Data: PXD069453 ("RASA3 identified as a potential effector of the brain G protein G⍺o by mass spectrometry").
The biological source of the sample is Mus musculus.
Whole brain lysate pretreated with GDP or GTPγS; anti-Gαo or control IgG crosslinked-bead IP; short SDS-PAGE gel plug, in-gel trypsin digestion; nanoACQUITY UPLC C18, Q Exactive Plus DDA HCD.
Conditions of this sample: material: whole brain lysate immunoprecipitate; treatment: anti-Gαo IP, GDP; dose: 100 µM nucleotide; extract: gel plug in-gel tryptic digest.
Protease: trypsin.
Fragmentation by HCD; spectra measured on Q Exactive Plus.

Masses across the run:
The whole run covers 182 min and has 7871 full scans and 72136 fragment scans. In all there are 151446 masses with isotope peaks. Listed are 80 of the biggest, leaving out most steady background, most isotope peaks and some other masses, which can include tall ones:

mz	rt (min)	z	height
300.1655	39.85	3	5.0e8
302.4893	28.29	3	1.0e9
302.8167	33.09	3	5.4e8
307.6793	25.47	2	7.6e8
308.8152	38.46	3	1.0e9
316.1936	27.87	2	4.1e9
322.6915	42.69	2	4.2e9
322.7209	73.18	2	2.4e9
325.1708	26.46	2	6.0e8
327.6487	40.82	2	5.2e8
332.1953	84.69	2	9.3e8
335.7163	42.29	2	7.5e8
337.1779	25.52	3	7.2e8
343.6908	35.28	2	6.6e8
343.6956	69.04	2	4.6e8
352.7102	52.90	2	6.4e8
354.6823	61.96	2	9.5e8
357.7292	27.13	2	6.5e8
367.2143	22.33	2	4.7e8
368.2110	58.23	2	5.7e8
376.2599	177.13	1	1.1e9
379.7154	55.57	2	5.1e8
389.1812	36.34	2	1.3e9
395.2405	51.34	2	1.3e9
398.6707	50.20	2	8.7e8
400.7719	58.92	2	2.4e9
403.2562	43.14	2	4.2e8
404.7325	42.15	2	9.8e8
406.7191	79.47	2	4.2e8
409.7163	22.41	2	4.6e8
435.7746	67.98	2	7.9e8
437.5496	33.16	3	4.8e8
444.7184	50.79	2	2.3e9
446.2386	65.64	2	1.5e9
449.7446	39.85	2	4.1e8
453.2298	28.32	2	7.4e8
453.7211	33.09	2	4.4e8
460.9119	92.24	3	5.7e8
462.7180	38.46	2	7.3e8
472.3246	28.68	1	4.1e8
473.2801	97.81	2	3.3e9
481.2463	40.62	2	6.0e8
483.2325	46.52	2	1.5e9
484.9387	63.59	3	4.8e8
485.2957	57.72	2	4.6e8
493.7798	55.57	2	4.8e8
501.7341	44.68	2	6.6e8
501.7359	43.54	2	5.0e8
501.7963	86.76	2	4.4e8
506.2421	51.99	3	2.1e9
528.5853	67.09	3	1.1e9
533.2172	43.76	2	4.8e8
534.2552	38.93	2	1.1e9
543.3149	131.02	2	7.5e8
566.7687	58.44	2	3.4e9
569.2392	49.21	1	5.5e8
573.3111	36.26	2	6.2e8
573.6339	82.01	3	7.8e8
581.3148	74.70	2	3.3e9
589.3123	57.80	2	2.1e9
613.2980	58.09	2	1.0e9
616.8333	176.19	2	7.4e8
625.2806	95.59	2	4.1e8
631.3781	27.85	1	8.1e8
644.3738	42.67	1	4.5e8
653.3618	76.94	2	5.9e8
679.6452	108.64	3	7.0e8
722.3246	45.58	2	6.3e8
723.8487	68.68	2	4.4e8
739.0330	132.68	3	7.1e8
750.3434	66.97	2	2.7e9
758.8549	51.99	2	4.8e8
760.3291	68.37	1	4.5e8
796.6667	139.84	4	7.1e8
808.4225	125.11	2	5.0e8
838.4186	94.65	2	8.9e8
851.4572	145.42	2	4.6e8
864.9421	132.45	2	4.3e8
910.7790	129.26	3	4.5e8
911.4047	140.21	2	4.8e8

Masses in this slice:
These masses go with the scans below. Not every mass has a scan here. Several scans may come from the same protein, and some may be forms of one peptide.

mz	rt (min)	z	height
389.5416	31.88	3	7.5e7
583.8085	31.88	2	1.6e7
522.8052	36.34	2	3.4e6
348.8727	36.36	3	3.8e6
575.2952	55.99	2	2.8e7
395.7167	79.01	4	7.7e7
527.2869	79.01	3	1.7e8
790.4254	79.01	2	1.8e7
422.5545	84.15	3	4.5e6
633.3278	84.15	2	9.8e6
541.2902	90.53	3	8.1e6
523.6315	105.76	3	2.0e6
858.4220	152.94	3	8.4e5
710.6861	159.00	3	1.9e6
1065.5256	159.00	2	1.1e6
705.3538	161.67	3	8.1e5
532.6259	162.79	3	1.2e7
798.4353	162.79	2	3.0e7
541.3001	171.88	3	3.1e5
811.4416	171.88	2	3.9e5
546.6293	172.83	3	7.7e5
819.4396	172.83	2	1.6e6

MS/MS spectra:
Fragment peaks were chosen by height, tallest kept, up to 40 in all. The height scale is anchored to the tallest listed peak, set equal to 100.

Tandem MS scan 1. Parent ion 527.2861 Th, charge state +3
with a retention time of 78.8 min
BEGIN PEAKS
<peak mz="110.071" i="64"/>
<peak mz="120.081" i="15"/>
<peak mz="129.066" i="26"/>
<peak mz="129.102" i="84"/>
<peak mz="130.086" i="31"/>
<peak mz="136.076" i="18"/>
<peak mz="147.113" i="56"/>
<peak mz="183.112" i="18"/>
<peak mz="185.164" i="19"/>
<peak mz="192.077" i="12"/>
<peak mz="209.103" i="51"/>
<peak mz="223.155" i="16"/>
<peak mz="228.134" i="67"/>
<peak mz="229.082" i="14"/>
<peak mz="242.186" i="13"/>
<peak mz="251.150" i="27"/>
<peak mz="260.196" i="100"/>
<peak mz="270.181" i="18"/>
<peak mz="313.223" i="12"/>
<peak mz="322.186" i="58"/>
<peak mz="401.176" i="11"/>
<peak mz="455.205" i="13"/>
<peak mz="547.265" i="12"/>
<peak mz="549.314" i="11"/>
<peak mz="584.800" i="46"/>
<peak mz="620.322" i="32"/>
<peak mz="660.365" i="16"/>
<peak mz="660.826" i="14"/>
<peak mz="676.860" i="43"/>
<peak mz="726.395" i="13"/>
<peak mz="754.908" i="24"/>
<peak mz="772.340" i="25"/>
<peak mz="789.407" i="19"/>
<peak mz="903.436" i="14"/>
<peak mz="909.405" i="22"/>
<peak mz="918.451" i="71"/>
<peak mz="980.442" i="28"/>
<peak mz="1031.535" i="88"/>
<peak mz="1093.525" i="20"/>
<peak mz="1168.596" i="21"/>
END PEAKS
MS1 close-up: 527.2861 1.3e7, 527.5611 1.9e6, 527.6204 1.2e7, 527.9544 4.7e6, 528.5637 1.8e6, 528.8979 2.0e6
What each peak is: y1 at 147.113, y2 at 260.196, y5 at 660.365, y6 at 789.407, y7 at 918.451, y8 at 1031.535, y9 at 1168.596, y9²⁺ at 584.800, y10²⁺ at 620.322, y11²⁺ at 676.860, y12²⁺ at 726.395, y13²⁺ at 754.908, b2 at 129.066, b3 at 228.134, b6 at 549.314, b12²⁺ at 660.826, y1-H2O at 129.102, y1-NH3 at 130.086, y2-H2O at 242.186, int AH at 209.103, int HL-CO at 223.155, int HL at 251.150, int GVL at 270.181, int LAH at 322.186, int ERD at 401.176, imm. H at 110.071
Call: AGVLAHLEEERDLK
Match confidence: 99%
From: Myosin-10 (Myh10, Q61879) (or a close relative)

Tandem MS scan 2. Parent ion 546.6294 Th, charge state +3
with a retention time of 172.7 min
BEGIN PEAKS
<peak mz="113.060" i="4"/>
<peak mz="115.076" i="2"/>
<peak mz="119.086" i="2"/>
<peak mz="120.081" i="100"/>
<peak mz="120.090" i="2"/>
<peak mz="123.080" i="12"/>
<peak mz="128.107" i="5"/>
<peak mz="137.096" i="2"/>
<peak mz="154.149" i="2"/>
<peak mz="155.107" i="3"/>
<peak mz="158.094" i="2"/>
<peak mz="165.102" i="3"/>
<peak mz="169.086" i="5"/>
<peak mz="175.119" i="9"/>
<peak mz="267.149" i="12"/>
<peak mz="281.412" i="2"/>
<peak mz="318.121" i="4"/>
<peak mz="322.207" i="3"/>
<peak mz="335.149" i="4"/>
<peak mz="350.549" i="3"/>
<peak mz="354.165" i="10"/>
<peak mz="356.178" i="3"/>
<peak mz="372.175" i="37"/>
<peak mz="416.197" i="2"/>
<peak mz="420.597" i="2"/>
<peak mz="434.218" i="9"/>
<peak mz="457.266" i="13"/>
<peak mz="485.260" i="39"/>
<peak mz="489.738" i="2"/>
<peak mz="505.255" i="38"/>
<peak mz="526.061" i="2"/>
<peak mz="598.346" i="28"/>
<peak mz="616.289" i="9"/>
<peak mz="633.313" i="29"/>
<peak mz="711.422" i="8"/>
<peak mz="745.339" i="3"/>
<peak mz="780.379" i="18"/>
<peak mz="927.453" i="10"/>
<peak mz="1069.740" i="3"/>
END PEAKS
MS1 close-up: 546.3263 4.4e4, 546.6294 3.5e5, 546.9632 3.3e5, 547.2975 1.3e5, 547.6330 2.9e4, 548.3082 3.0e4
What each peak is: y1 at 175.119, y2 at 335.149, y3 at 434.218, y4 at 505.255, y5 at 633.313, y6 at 780.379, y7 at 927.453, b3 at 372.175, b4 at 485.260, b5 at 598.346, b6 at 711.422, y1-NH3 at 158.094, y2-NH3 at 318.121, y5-NH3 at 616.289, b3-H2O at 354.165, a1 at 128.107, a4 at 457.266, imm. F at 120.081
Call: (ac)-ITDIIIFFQAVC(cam)R
Match confidence: 90%
From: Myosin-10 (Myh10, Q61879)

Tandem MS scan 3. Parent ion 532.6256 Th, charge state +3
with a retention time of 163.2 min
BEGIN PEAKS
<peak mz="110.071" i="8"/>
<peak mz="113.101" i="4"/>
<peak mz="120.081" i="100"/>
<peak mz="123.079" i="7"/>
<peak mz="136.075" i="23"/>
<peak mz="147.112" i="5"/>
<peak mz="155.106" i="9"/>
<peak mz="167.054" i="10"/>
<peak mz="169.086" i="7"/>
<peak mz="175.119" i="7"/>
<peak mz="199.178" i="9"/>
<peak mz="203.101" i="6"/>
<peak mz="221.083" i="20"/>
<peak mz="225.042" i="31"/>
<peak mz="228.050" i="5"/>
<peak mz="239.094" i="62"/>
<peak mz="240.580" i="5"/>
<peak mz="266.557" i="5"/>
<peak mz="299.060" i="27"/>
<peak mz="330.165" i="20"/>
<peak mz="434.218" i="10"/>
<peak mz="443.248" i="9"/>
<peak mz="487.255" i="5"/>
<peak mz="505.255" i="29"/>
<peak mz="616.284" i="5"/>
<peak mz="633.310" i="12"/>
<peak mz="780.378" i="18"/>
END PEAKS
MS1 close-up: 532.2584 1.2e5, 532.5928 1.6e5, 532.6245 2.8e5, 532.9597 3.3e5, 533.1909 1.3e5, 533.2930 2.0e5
Compared with scan 2, this peptide measures about 42.01 Da lighter. The peaks in common include scan 2's y1, y3, y4, y5 and y6. Shifted by that mass: that scan's b3 to 330.165, b4 to 443.248.
What each peak is: y1 at 175.119, y3 at 434.218, y4 at 505.255, y5 at 633.310, y6 at 780.378, b3 at 330.165, b4 at 443.248, y5-NH3 at 616.284, imm. F at 120.081
Call: ITDIIIFFQAVC(cam)R
Match confidence: 99%
From: Myosin-10 (Myh10, Q61879)

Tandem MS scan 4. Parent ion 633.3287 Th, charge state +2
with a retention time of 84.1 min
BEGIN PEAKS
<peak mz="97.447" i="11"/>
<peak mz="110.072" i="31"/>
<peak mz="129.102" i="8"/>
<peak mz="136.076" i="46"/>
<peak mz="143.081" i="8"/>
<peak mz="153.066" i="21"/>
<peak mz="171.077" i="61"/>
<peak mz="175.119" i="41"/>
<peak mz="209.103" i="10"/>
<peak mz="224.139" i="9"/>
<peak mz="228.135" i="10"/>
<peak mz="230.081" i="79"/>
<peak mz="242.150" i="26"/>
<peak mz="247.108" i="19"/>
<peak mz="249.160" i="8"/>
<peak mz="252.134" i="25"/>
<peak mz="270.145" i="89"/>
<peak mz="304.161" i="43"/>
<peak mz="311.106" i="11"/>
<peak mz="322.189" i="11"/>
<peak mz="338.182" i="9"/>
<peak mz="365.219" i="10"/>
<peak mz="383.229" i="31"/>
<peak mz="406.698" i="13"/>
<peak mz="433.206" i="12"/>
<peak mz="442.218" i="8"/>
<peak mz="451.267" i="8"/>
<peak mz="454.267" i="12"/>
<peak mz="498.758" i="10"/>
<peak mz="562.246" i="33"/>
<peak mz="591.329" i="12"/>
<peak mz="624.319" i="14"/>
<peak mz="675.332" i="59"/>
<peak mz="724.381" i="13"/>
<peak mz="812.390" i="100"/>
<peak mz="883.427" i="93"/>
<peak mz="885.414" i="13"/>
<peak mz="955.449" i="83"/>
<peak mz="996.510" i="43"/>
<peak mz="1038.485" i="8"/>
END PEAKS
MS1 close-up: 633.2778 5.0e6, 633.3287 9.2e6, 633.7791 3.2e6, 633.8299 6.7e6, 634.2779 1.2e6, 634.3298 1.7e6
What each peak is: y1 at 175.119, y2 at 304.161, y3 at 433.206, y4 at 562.246, y5 at 675.332, y6 at 812.390, y6²⁺ at 406.698, y7 at 883.427, y7²⁺ at 442.218, y8 at 996.510, y8²⁺ at 498.758, b2 at 171.077, b3 at 270.145, b4 at 383.229, b5 at 454.267, b6 at 591.329, b2-H2O at 153.066, b3-H2O at 252.134, b4-H2O at 365.219, a2 at 143.081, a3 at 242.150, precursor-H2O²⁺ at 624.319, int AH at 209.103, int LAH at 322.189, imm. H at 110.072
Call: (ac)-AGVLAHLEEER
Match confidence: 85%
From: Myosin-10 (Myh10, Q61879) (or a close relative)

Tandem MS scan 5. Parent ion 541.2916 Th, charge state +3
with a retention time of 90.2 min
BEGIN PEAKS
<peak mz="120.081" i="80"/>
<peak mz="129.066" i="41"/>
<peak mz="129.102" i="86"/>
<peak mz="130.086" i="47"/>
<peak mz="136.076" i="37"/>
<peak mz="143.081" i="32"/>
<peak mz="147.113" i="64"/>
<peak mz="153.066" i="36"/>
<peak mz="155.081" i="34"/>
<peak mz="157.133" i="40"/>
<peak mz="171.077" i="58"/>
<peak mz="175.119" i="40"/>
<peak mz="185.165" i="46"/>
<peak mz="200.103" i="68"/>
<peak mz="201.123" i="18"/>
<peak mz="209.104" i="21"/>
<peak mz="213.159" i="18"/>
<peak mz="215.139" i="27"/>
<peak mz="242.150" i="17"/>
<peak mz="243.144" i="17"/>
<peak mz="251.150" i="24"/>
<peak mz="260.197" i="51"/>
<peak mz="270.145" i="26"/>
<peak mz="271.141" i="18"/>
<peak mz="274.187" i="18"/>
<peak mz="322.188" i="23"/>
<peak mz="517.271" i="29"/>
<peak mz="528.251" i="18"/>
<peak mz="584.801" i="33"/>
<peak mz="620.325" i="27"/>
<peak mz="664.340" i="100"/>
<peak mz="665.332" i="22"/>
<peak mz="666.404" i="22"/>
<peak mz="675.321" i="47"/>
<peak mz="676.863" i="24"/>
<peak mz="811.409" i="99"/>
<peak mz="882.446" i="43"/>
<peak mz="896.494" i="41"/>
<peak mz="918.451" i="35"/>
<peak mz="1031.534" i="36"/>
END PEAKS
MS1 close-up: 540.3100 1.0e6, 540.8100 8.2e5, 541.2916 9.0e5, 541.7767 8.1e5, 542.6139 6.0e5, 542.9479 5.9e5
Against scan 1, this peptide measures about 42.02 Da heavier. Recurring here: that scan's y1, y2, y7, y8, y9²⁺, y10²⁺ and y11²⁺. Moved by the same mass: scan 1's b2 to 171.077, b3 to 270.145.
What each peak is: y1 at 147.113, y2 at 260.197, y7 at 918.451, y8 at 1031.534, y9²⁺ at 584.801, y10²⁺ at 620.325, y11²⁺ at 676.863, b2 at 171.077, b3 at 270.145, y1-H2O at 129.102, y1-NH3 at 130.086, b2-H2O at 153.066, a2 at 143.081, a3 at 242.150, int LAH at 322.188
Call: (ac)-AGVLAHLEEERDLK
Match confidence: 85%
From: Myosin-10 (Myh10, Q61879) (or a close relative)

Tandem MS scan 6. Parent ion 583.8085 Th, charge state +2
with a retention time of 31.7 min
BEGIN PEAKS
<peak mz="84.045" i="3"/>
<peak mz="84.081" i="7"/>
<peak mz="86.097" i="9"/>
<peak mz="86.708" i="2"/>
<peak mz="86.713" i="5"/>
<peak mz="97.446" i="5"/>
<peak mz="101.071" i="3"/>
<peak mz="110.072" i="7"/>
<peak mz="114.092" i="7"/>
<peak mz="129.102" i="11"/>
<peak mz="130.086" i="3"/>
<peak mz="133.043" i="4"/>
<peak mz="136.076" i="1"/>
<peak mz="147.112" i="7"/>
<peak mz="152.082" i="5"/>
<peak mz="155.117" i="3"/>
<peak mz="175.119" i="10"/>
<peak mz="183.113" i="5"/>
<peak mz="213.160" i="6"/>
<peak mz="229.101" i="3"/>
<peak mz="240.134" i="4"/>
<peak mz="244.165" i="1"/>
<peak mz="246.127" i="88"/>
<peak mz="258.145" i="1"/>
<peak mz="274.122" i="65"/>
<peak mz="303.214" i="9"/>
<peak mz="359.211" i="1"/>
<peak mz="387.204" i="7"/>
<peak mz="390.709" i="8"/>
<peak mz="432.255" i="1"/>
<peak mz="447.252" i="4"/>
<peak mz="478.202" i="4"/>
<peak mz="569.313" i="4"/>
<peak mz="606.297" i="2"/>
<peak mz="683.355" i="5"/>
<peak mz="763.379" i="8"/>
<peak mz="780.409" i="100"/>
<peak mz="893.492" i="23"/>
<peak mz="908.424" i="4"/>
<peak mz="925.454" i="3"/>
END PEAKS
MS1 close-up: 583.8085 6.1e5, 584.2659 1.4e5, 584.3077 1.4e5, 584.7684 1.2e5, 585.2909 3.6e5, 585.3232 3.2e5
What each peak is: y1 at 175.119, y2 at 303.214, y3 at 432.255, y4 at 569.313, y5 at 683.355, y6 at 780.409, y6²⁺ at 390.709, y7 at 893.492, y7²⁺ at 447.252, b2 at 274.122, b3 at 387.204, y6-NH3 at 763.379, a1 at 133.043, a2 at 246.127, a3 at 359.211, int EK-H2O at 240.134, int EK at 258.145, int PNHE at 478.202, int PNHEK at 606.297, imm. E-H2O at 84.045, imm. K-NH3 at 84.081, imm. L/I at 86.097, imm. H at 110.072
Call: C(cam)IIPNHEKR
Match confidence: 99%
From: Myosin-10 (Myh10, Q61879) (or a close relative)

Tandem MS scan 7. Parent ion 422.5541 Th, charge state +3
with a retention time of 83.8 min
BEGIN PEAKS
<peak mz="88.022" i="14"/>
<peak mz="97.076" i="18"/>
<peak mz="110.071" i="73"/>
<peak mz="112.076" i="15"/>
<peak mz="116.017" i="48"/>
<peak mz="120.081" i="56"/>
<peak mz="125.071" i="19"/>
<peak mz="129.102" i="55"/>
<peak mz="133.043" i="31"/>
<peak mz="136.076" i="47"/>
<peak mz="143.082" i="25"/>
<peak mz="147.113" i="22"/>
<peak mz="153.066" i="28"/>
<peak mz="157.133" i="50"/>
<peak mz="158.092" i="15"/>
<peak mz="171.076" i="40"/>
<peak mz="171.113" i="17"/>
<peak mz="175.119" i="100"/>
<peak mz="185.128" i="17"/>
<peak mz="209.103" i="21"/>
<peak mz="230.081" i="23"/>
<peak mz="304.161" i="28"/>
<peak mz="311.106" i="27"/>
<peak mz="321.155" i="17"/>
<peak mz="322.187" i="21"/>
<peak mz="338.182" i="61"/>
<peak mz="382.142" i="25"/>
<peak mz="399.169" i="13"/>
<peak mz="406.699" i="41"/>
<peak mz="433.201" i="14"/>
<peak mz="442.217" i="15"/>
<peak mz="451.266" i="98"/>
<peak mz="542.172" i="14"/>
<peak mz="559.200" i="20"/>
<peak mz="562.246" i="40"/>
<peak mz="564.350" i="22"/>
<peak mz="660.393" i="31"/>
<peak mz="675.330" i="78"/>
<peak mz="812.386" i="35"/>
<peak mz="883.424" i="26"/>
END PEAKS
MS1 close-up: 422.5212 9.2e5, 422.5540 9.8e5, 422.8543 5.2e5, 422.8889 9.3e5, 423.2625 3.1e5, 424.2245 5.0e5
The same neutral mass as scan 4, in a different charge state and at about the same time. The peaks in common include scan 4's y2, y3, y4, y5, y6, y6²⁺, y7 and y7²⁺.
What each peak is: y1 at 175.119, y2 at 304.161, y3 at 433.201, y4 at 562.246, y5 at 675.330, y6 at 812.386, y6²⁺ at 406.699, y7 at 883.424, y7²⁺ at 442.217, b2 at 171.076, y1-NH3 at 158.092, b2-H2O at 153.066, a2 at 143.082, int LA-CO at 157.133, int LA at 185.128, int AH at 209.103, int LAH at 322.187, imm. H at 110.071
Call: (ac)-AGVLAHLEEER
Match confidence: 85%
From: Myosin-10 (Myh10, Q61879) (or a close relative)

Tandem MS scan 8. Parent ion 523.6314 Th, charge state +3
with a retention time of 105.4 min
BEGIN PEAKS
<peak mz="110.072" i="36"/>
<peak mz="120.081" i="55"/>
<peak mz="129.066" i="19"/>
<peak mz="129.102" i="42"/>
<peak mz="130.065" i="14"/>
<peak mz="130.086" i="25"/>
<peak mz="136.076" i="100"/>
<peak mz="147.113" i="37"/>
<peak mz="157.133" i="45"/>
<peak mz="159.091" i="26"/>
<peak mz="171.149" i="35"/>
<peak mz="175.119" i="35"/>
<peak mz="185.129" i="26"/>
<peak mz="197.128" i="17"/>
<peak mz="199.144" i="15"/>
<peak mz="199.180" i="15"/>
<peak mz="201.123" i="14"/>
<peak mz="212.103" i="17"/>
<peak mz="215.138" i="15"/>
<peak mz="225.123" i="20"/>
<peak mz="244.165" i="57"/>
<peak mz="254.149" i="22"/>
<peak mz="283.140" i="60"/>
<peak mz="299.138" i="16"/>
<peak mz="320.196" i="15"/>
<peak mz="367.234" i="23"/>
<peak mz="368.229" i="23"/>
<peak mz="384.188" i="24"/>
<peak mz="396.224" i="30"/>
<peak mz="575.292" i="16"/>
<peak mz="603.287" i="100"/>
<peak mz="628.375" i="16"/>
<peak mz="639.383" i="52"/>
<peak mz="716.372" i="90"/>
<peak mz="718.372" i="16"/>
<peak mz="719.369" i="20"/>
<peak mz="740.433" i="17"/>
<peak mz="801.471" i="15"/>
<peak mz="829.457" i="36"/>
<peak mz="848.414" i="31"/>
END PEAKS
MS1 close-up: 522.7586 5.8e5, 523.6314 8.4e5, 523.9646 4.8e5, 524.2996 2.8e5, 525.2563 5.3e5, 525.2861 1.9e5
What each peak is: y1 at 147.113, y2 at 244.165, y6 at 639.383, y6²⁺ at 320.196, y7 at 740.433, b4 at 603.287, b5 at 716.372, b6 at 829.457, y1-H2O at 129.102, y1-NH3 at 130.086, a4 at 575.292, int AI-CO at 157.133, int AI at 185.129, int LT-H2O at 197.128, int PN at 212.103, int LT at 215.138, int PNA at 283.140, int TPNA at 384.188, int PNAI at 396.224, imm. Y at 136.076
Call: (+26)-QRYEILTPNAIPK
Match confidence: 80%
From: Myosin-10 (Myh10, Q61879) (or a close relative), if the peptide is right

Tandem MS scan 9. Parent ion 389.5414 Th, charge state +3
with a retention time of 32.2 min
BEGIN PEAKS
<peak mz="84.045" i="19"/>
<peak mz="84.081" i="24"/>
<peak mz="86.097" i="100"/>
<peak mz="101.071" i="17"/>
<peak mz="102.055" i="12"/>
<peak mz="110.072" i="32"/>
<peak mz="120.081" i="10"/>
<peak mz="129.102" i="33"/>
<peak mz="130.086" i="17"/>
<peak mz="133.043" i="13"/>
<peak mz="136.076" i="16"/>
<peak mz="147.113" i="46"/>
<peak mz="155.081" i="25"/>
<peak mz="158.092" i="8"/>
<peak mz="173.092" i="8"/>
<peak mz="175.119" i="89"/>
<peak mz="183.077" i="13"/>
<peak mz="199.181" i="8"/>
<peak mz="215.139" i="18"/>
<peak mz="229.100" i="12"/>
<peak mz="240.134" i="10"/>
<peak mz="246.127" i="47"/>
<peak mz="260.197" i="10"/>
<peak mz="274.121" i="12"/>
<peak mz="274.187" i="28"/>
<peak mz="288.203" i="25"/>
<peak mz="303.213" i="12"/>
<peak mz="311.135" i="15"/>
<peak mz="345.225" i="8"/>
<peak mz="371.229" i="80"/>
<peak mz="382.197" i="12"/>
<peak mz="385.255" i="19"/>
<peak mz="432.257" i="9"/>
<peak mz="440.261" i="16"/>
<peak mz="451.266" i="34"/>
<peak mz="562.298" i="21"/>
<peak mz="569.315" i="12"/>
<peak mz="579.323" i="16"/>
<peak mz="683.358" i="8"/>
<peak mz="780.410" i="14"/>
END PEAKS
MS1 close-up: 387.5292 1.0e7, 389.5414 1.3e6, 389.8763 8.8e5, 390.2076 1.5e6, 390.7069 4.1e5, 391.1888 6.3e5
The same neutral mass as scan 6, at another charge. Recurring here: scan 6's b2, y1, y2, y3, y4, y5 and y6.
What each peak is: y1 at 175.119, y2 at 303.213, y3 at 432.257, y4 at 569.315, y5 at 683.358, y6 at 780.410, b2 at 274.121, y1-NH3 at 158.092, y6-NH3²⁺ at 382.197, a1 at 133.043, a2 at 246.127, imm. E-H2O at 84.045, imm. K-NH3 at 84.081, imm. L/I at 86.097, imm. E at 102.055, imm. H at 110.072
Call: C(cam)IIPNHEKR
Match confidence: 99%
From: Myosin-10 (Myh10, Q61879) (or a close relative)

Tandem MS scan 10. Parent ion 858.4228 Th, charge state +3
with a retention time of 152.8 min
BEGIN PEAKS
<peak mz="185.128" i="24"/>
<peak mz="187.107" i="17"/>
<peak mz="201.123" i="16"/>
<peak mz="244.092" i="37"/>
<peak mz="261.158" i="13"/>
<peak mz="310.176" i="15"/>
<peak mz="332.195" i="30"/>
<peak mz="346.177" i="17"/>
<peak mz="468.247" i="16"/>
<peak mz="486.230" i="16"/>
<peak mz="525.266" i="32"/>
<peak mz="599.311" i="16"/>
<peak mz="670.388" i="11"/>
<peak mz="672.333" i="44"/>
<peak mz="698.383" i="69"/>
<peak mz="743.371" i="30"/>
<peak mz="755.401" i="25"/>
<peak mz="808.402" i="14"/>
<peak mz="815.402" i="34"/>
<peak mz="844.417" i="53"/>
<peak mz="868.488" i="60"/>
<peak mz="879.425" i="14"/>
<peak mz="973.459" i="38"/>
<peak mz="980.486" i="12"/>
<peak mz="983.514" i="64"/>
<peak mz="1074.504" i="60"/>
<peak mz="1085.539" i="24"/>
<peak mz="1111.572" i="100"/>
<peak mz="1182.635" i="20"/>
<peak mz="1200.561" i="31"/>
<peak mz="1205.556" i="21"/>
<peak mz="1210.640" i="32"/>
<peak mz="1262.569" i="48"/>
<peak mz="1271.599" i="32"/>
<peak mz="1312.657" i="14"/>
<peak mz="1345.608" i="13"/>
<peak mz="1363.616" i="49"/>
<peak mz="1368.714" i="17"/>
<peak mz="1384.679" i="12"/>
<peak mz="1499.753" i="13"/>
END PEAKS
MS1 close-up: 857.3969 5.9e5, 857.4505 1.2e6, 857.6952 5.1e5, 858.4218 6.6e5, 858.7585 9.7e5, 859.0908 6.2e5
What each peak is: y2 at 310.176, y4 at 468.247, y5 at 525.266, y6 at 672.333, y7 at 743.371, y8 at 844.417, y9 at 973.459, y10 at 1074.504, y11 at 1205.556, y12 at 1262.569, y13 at 1363.616, b4 at 486.230, b5 at 599.311, b6 at 698.383, b7 at 755.401, b8 at 868.488, b9 at 983.514, b10 at 1111.572, b11 at 1210.640, b13 at 1368.714, b14 at 1499.753, y13-H2O at 1345.608, a2 at 187.107, a6 at 670.388, int VT at 201.123, int DQ at 244.092
Call: DVDRIVGLDQVTGMTETAFGSAYK
Match confidence: 99%
From: Myosin-10 (Myh10, Q61879)

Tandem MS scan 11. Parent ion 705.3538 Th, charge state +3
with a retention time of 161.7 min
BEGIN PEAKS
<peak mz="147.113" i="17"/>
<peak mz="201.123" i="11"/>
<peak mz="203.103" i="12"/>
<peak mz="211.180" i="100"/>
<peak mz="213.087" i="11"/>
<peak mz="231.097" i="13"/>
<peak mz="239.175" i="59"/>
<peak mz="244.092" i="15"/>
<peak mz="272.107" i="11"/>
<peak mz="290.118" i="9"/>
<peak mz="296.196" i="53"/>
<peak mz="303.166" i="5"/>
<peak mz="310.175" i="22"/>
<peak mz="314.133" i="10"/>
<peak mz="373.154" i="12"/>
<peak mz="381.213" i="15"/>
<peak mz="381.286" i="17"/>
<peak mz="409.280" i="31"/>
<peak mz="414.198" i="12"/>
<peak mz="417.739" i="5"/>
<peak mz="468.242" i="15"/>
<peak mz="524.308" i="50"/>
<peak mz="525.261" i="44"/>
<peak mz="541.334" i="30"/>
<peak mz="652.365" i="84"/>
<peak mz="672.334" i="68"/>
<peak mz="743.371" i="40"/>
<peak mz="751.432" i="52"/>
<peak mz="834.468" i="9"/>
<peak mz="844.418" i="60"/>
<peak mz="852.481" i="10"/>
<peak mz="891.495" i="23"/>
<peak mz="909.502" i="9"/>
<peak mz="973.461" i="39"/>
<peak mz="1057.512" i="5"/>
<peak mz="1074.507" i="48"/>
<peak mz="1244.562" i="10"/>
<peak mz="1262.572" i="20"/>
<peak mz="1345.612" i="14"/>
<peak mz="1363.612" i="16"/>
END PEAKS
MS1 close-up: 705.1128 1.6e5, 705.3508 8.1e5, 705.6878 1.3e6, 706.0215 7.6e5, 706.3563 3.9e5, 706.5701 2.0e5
Against scan 10, the neutral mass is about 459.21 Da lighter. The peaks in common include scan 10's y5, y6, y7, y8, y9, y10, y12 and y13. Shifted by that mass: that scan's b6 to 239.175 (b2 here), b7 to 296.196 (b3 here), b8 to 409.280 (b4 here), b9 to 524.308 (b5 here), b10 to 652.365 (b6 here).
What each peak is: y1 at 147.113, y2 at 310.175, y3 at 381.213, y4 at 468.242, y5 at 525.261, y6 at 672.334, y7 at 743.371, y8 at 844.418, y9 at 973.461, y10 at 1074.507, y12 at 1262.572, y13 at 1363.612, b2 at 239.175, b3 at 296.196, b4 at 409.280, b5 at 524.308, b6 at 652.365, b7 at 751.432, b8 at 852.481, b9 at 909.502, y8-NH3²⁺ at 414.198, y12-H2O at 1244.562, y13-H2O at 1345.612, b8-H2O at 834.468, b9-H2O at 891.495, a2 at 211.180, a4 at 381.286, int VT at 201.123, int TE-CO at 203.103, int TE-H2O at 213.087, int TE at 231.097, int DQ at 244.092, int TGM-H2O at 272.107, int TGM at 290.118
Call: (+26)-IVGLDQVTGMTETAFGSAYK
Match confidence: 90%
From: Myosin-10 (Myh10, Q61879)

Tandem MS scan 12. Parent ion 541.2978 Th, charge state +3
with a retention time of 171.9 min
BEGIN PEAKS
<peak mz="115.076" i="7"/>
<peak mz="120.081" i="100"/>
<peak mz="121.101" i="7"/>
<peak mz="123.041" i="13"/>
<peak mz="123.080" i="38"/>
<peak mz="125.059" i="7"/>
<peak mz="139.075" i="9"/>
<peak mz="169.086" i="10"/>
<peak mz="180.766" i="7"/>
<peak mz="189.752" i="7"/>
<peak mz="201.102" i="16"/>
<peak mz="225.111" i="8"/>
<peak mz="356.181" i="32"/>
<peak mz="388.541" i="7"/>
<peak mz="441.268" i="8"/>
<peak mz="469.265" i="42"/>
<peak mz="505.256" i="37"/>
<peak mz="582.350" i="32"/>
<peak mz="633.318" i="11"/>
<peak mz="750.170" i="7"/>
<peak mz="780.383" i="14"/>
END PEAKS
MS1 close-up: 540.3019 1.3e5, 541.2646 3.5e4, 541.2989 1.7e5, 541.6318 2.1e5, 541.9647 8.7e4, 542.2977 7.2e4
Relative to scan 3, the neutral mass is about 26.02 Da heavier. The peaks in common include that scan's y4, y5 and y6. Moved by the same mass: that scan's b3 to 356.181, b4 to 469.265.
What each peak is: y4 at 505.256, y5 at 633.318, y6 at 780.383, b3 at 356.181, b4 at 469.265, b5 at 582.350, a4 at 441.268, imm. F at 120.081
Call: (+26)-ITDIIIFFQAVC(cam)R
Match confidence: 90%
From: Myosin-10 (Myh10, Q61879)

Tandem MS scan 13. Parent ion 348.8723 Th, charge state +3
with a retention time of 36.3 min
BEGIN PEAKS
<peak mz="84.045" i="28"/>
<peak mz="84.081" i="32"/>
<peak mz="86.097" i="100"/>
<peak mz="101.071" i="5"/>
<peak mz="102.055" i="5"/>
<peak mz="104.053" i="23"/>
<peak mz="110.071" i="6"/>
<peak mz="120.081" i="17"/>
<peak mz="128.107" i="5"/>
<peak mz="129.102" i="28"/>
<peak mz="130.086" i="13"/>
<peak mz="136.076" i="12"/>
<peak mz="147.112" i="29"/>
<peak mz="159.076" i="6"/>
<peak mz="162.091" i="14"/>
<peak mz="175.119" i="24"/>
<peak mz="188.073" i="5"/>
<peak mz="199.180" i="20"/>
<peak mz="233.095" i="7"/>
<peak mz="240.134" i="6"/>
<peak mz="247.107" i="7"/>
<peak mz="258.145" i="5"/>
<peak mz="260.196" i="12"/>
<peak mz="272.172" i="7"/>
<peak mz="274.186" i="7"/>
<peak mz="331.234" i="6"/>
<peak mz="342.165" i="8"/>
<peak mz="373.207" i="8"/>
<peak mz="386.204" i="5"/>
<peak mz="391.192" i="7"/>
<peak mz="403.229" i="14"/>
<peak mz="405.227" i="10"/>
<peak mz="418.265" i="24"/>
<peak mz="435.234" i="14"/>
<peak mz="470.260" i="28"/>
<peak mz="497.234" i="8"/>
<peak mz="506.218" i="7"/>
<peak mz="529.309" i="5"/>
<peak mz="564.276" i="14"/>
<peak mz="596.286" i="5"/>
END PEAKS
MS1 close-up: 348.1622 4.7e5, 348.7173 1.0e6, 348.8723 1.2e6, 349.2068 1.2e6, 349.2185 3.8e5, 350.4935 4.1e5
What each peak is: y1 at 147.112, y2 at 260.196, y3 at 331.234, y4 at 418.265, b2 at 258.145, b3 at 386.204, y1-H2O at 129.102, y1-NH3 at 130.086, b2-H2O at 240.134, b4-NH3 at 497.234, imm. Q-NH3 at 84.045, imm. K-NH3 at 84.081, imm. L/I at 86.097, imm. Q at 101.071
Call: KQ(deam)QQLSALK
Match confidence: 90%
Close rivals: KQQ(deam)QLSALK [5%]
The site of the modification is ambiguous.
From: Myosin-10 (Myh10, Q61879)

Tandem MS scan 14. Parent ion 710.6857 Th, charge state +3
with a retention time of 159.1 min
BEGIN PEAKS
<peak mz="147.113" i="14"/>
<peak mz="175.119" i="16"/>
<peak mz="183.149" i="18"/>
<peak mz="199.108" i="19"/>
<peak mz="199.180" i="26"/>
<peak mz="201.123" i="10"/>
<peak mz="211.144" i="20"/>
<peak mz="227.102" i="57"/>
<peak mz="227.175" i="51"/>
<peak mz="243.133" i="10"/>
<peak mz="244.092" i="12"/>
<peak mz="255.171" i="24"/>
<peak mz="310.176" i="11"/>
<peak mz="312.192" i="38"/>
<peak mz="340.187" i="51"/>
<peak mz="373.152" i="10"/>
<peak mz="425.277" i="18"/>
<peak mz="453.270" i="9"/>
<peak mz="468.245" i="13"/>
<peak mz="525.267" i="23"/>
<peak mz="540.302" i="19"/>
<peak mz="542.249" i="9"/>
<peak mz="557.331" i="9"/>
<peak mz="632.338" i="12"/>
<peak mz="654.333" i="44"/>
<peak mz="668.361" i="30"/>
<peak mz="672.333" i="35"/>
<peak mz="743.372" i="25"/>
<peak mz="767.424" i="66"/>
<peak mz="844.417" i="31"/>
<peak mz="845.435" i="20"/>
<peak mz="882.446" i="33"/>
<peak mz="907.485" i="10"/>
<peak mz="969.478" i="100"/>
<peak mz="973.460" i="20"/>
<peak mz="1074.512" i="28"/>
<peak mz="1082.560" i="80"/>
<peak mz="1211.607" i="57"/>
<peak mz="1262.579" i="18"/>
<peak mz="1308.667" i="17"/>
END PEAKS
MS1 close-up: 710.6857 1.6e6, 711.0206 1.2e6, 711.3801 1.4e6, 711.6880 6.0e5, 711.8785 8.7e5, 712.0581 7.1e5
Relative to scan 11, the neutral mass is about 16.00 Da heavier. The peaks in common include that scan's y4, y5, y6, y7, y8, y9, y10 and y12. Moved by the same mass: scan 11's b2 to 255.171, b3 to 312.192, b4 to 425.277, b5 to 540.302, b6 to 668.361.
What each peak is: y1 at 147.113, y2 at 310.176, y4 at 468.245, y5 at 525.267, y6 at 672.333, y7 at 743.372, y8 at 844.417, y9 at 973.460, y10 at 1074.512, y12 at 1262.579, b2 at 255.171, b3 at 312.192, b4 at 425.277, b5 at 540.302, b6 at 668.361, b7 at 767.424, b9-H2O at 907.485, a2 at 227.175, int VT at 201.123, int DQ at 244.092
Call: (ac)-IVGLDQVTGMTETAFGSAYK
Match confidence: 90%
From: Myosin-10 (Myh10, Q61879)

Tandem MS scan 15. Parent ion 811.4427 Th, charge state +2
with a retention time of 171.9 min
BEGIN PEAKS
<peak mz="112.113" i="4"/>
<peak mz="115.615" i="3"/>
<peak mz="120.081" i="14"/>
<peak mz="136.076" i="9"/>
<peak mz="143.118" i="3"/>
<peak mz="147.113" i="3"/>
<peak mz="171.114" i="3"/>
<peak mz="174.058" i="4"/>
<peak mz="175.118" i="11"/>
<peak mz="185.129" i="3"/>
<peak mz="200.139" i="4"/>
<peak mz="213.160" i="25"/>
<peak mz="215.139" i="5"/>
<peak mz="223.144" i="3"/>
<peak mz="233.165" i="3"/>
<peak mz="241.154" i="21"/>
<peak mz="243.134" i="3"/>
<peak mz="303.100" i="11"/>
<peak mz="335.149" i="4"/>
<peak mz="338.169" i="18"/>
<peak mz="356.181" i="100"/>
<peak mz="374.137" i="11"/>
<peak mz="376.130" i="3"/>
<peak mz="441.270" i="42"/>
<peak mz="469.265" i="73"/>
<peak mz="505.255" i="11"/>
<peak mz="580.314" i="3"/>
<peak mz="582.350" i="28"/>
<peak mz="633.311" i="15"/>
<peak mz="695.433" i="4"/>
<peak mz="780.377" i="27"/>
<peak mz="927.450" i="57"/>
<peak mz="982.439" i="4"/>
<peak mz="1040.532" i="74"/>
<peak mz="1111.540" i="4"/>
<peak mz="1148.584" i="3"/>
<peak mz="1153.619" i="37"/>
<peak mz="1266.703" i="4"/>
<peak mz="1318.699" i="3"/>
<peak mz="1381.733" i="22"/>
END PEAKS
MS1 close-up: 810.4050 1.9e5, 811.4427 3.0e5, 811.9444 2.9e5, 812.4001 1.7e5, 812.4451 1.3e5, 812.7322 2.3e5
Same neutral mass as scan 12, at another charge and at about the same time. Recurring here: that scan's b3, b4, b5, y4, y5 and y6.
What each peak is: y1 at 175.118, y2 at 335.149, y4 at 505.255, y5 at 633.311, y6 at 780.377, y7 at 927.450, y8 at 1040.532, y9 at 1153.619, y10 at 1266.703, y11 at 1381.733, b2 at 241.154, b3 at 356.181, b4 at 469.265, b5 at 582.350, b6 at 695.433, b2-H2O at 223.144, b3-H2O at 338.169, a1 at 112.113, a2 at 213.160, a4 at 441.270, int AV-CO at 143.118, int AV at 171.114, imm. F at 120.081
Call: (+26)-ITDIIIFFQAVC(cam)R
Match confidence: 85%
From: Myosin-10 (Myh10, Q61879)

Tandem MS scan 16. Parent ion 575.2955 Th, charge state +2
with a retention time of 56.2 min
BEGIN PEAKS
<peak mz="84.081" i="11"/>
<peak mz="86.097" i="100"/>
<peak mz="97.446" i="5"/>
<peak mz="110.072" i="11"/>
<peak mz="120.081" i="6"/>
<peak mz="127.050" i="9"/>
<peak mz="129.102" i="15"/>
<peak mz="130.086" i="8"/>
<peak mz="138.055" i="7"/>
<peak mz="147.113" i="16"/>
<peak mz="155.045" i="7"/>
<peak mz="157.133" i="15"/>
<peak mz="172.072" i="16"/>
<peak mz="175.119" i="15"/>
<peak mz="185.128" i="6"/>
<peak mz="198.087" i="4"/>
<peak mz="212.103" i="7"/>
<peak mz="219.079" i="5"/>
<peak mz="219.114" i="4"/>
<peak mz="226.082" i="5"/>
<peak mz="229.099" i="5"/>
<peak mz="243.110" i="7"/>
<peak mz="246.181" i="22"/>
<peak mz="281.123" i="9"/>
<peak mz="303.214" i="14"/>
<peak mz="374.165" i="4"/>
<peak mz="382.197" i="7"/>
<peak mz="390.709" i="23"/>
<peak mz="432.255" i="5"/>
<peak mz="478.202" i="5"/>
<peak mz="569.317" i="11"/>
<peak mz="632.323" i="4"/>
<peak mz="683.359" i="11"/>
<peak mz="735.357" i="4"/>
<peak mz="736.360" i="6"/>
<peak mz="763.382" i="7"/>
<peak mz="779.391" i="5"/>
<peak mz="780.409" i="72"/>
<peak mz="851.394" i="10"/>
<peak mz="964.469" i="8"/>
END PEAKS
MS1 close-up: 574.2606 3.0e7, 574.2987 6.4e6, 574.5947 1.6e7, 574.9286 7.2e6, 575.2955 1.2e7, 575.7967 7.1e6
Against scan 9, this peptide measures about 17.03 Da lighter. Recurring here: scan 9's y1, y2, y3, y4, y5 and y6.
What each peak is: y1 at 175.119, y2 at 303.214, y3 at 432.255, y4 at 569.317, y5 at 683.359, y6 at 780.409, y6²⁺ at 390.709, y6-NH3 at 763.382, y6-NH3²⁺ at 382.197, a2 at 229.099, int PN at 212.103, int PNHE at 478.202, imm. K-NH3 at 84.081, imm. L/I at 86.097, imm. H at 110.072
Call: C(pyrocam)IIPNHEKR
Match confidence: 70%
From: Myosin-10 (Myh10, Q61879) (or a close relative), if the peptide is right

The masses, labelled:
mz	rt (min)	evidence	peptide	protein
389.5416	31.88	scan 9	C(cam)IIPNHEKR	Myh10 (or a close relative)
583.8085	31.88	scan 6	C(cam)IIPNHEKR	Myh10 (or a close relative)
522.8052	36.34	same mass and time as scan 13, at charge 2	KQ(deam)QQLSALK (site uncertain)	Myh10
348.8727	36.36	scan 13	KQ(deam)QQLSALK (site uncertain)	Myh10
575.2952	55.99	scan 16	C(pyrocam)IIPNHEKR (uncertain)	Myh10 (or a close relative), if the peptide is right
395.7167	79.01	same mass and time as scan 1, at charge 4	AGVLAHLEEERDLK	Myh10 (or a close relative)
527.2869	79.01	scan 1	AGVLAHLEEERDLK	Myh10 (or a close relative)
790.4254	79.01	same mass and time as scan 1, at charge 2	AGVLAHLEEERDLK	Myh10 (or a close relative)
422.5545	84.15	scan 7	(ac)-AGVLAHLEEER	Myh10 (or a close relative)
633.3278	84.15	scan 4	(ac)-AGVLAHLEEER	Myh10 (or a close relative)
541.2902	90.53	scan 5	(ac)-AGVLAHLEEERDLK	Myh10 (or a close relative)
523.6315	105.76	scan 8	(+26)-QRYEILTPNAIPK (uncertain)	Myh10 (or a close relative), if the peptide is right
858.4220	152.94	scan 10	DVDRIVGLDQVTGMTETAFGSAYK	Myh10
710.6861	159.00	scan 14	(ac)-IVGLDQVTGMTETAFGSAYK	Myh10
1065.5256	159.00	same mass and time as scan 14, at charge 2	(ac)-IVGLDQVTGMTETAFGSAYK	Myh10
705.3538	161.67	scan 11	(+26)-IVGLDQVTGMTETAFGSAYK	Myh10
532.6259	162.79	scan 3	ITDIIIFFQAVC(cam)R	Myh10
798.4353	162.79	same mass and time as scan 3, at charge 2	ITDIIIFFQAVC(cam)R	Myh10
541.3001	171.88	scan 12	(+26)-ITDIIIFFQAVC(cam)R	Myh10
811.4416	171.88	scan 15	(+26)-ITDIIIFFQAVC(cam)R	Myh10
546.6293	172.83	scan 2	(ac)-ITDIIIFFQAVC(cam)R	Myh10
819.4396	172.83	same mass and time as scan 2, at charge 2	(ac)-ITDIIIFFQAVC(cam)R	Myh10

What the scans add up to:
- Scans 1, 2, 3, 4, 5, 6, 7, 9, 10, 11, 12, 13, 14 and 15: 7 peptides of Myosin-10 (Myh10, Q61879). These scans cover residues 621-644, 678-686, 772-798 and 809-817 of its 1976 residues. 3 of the peptides could also come from a close relative. Scans 8 and 16 may belong here too.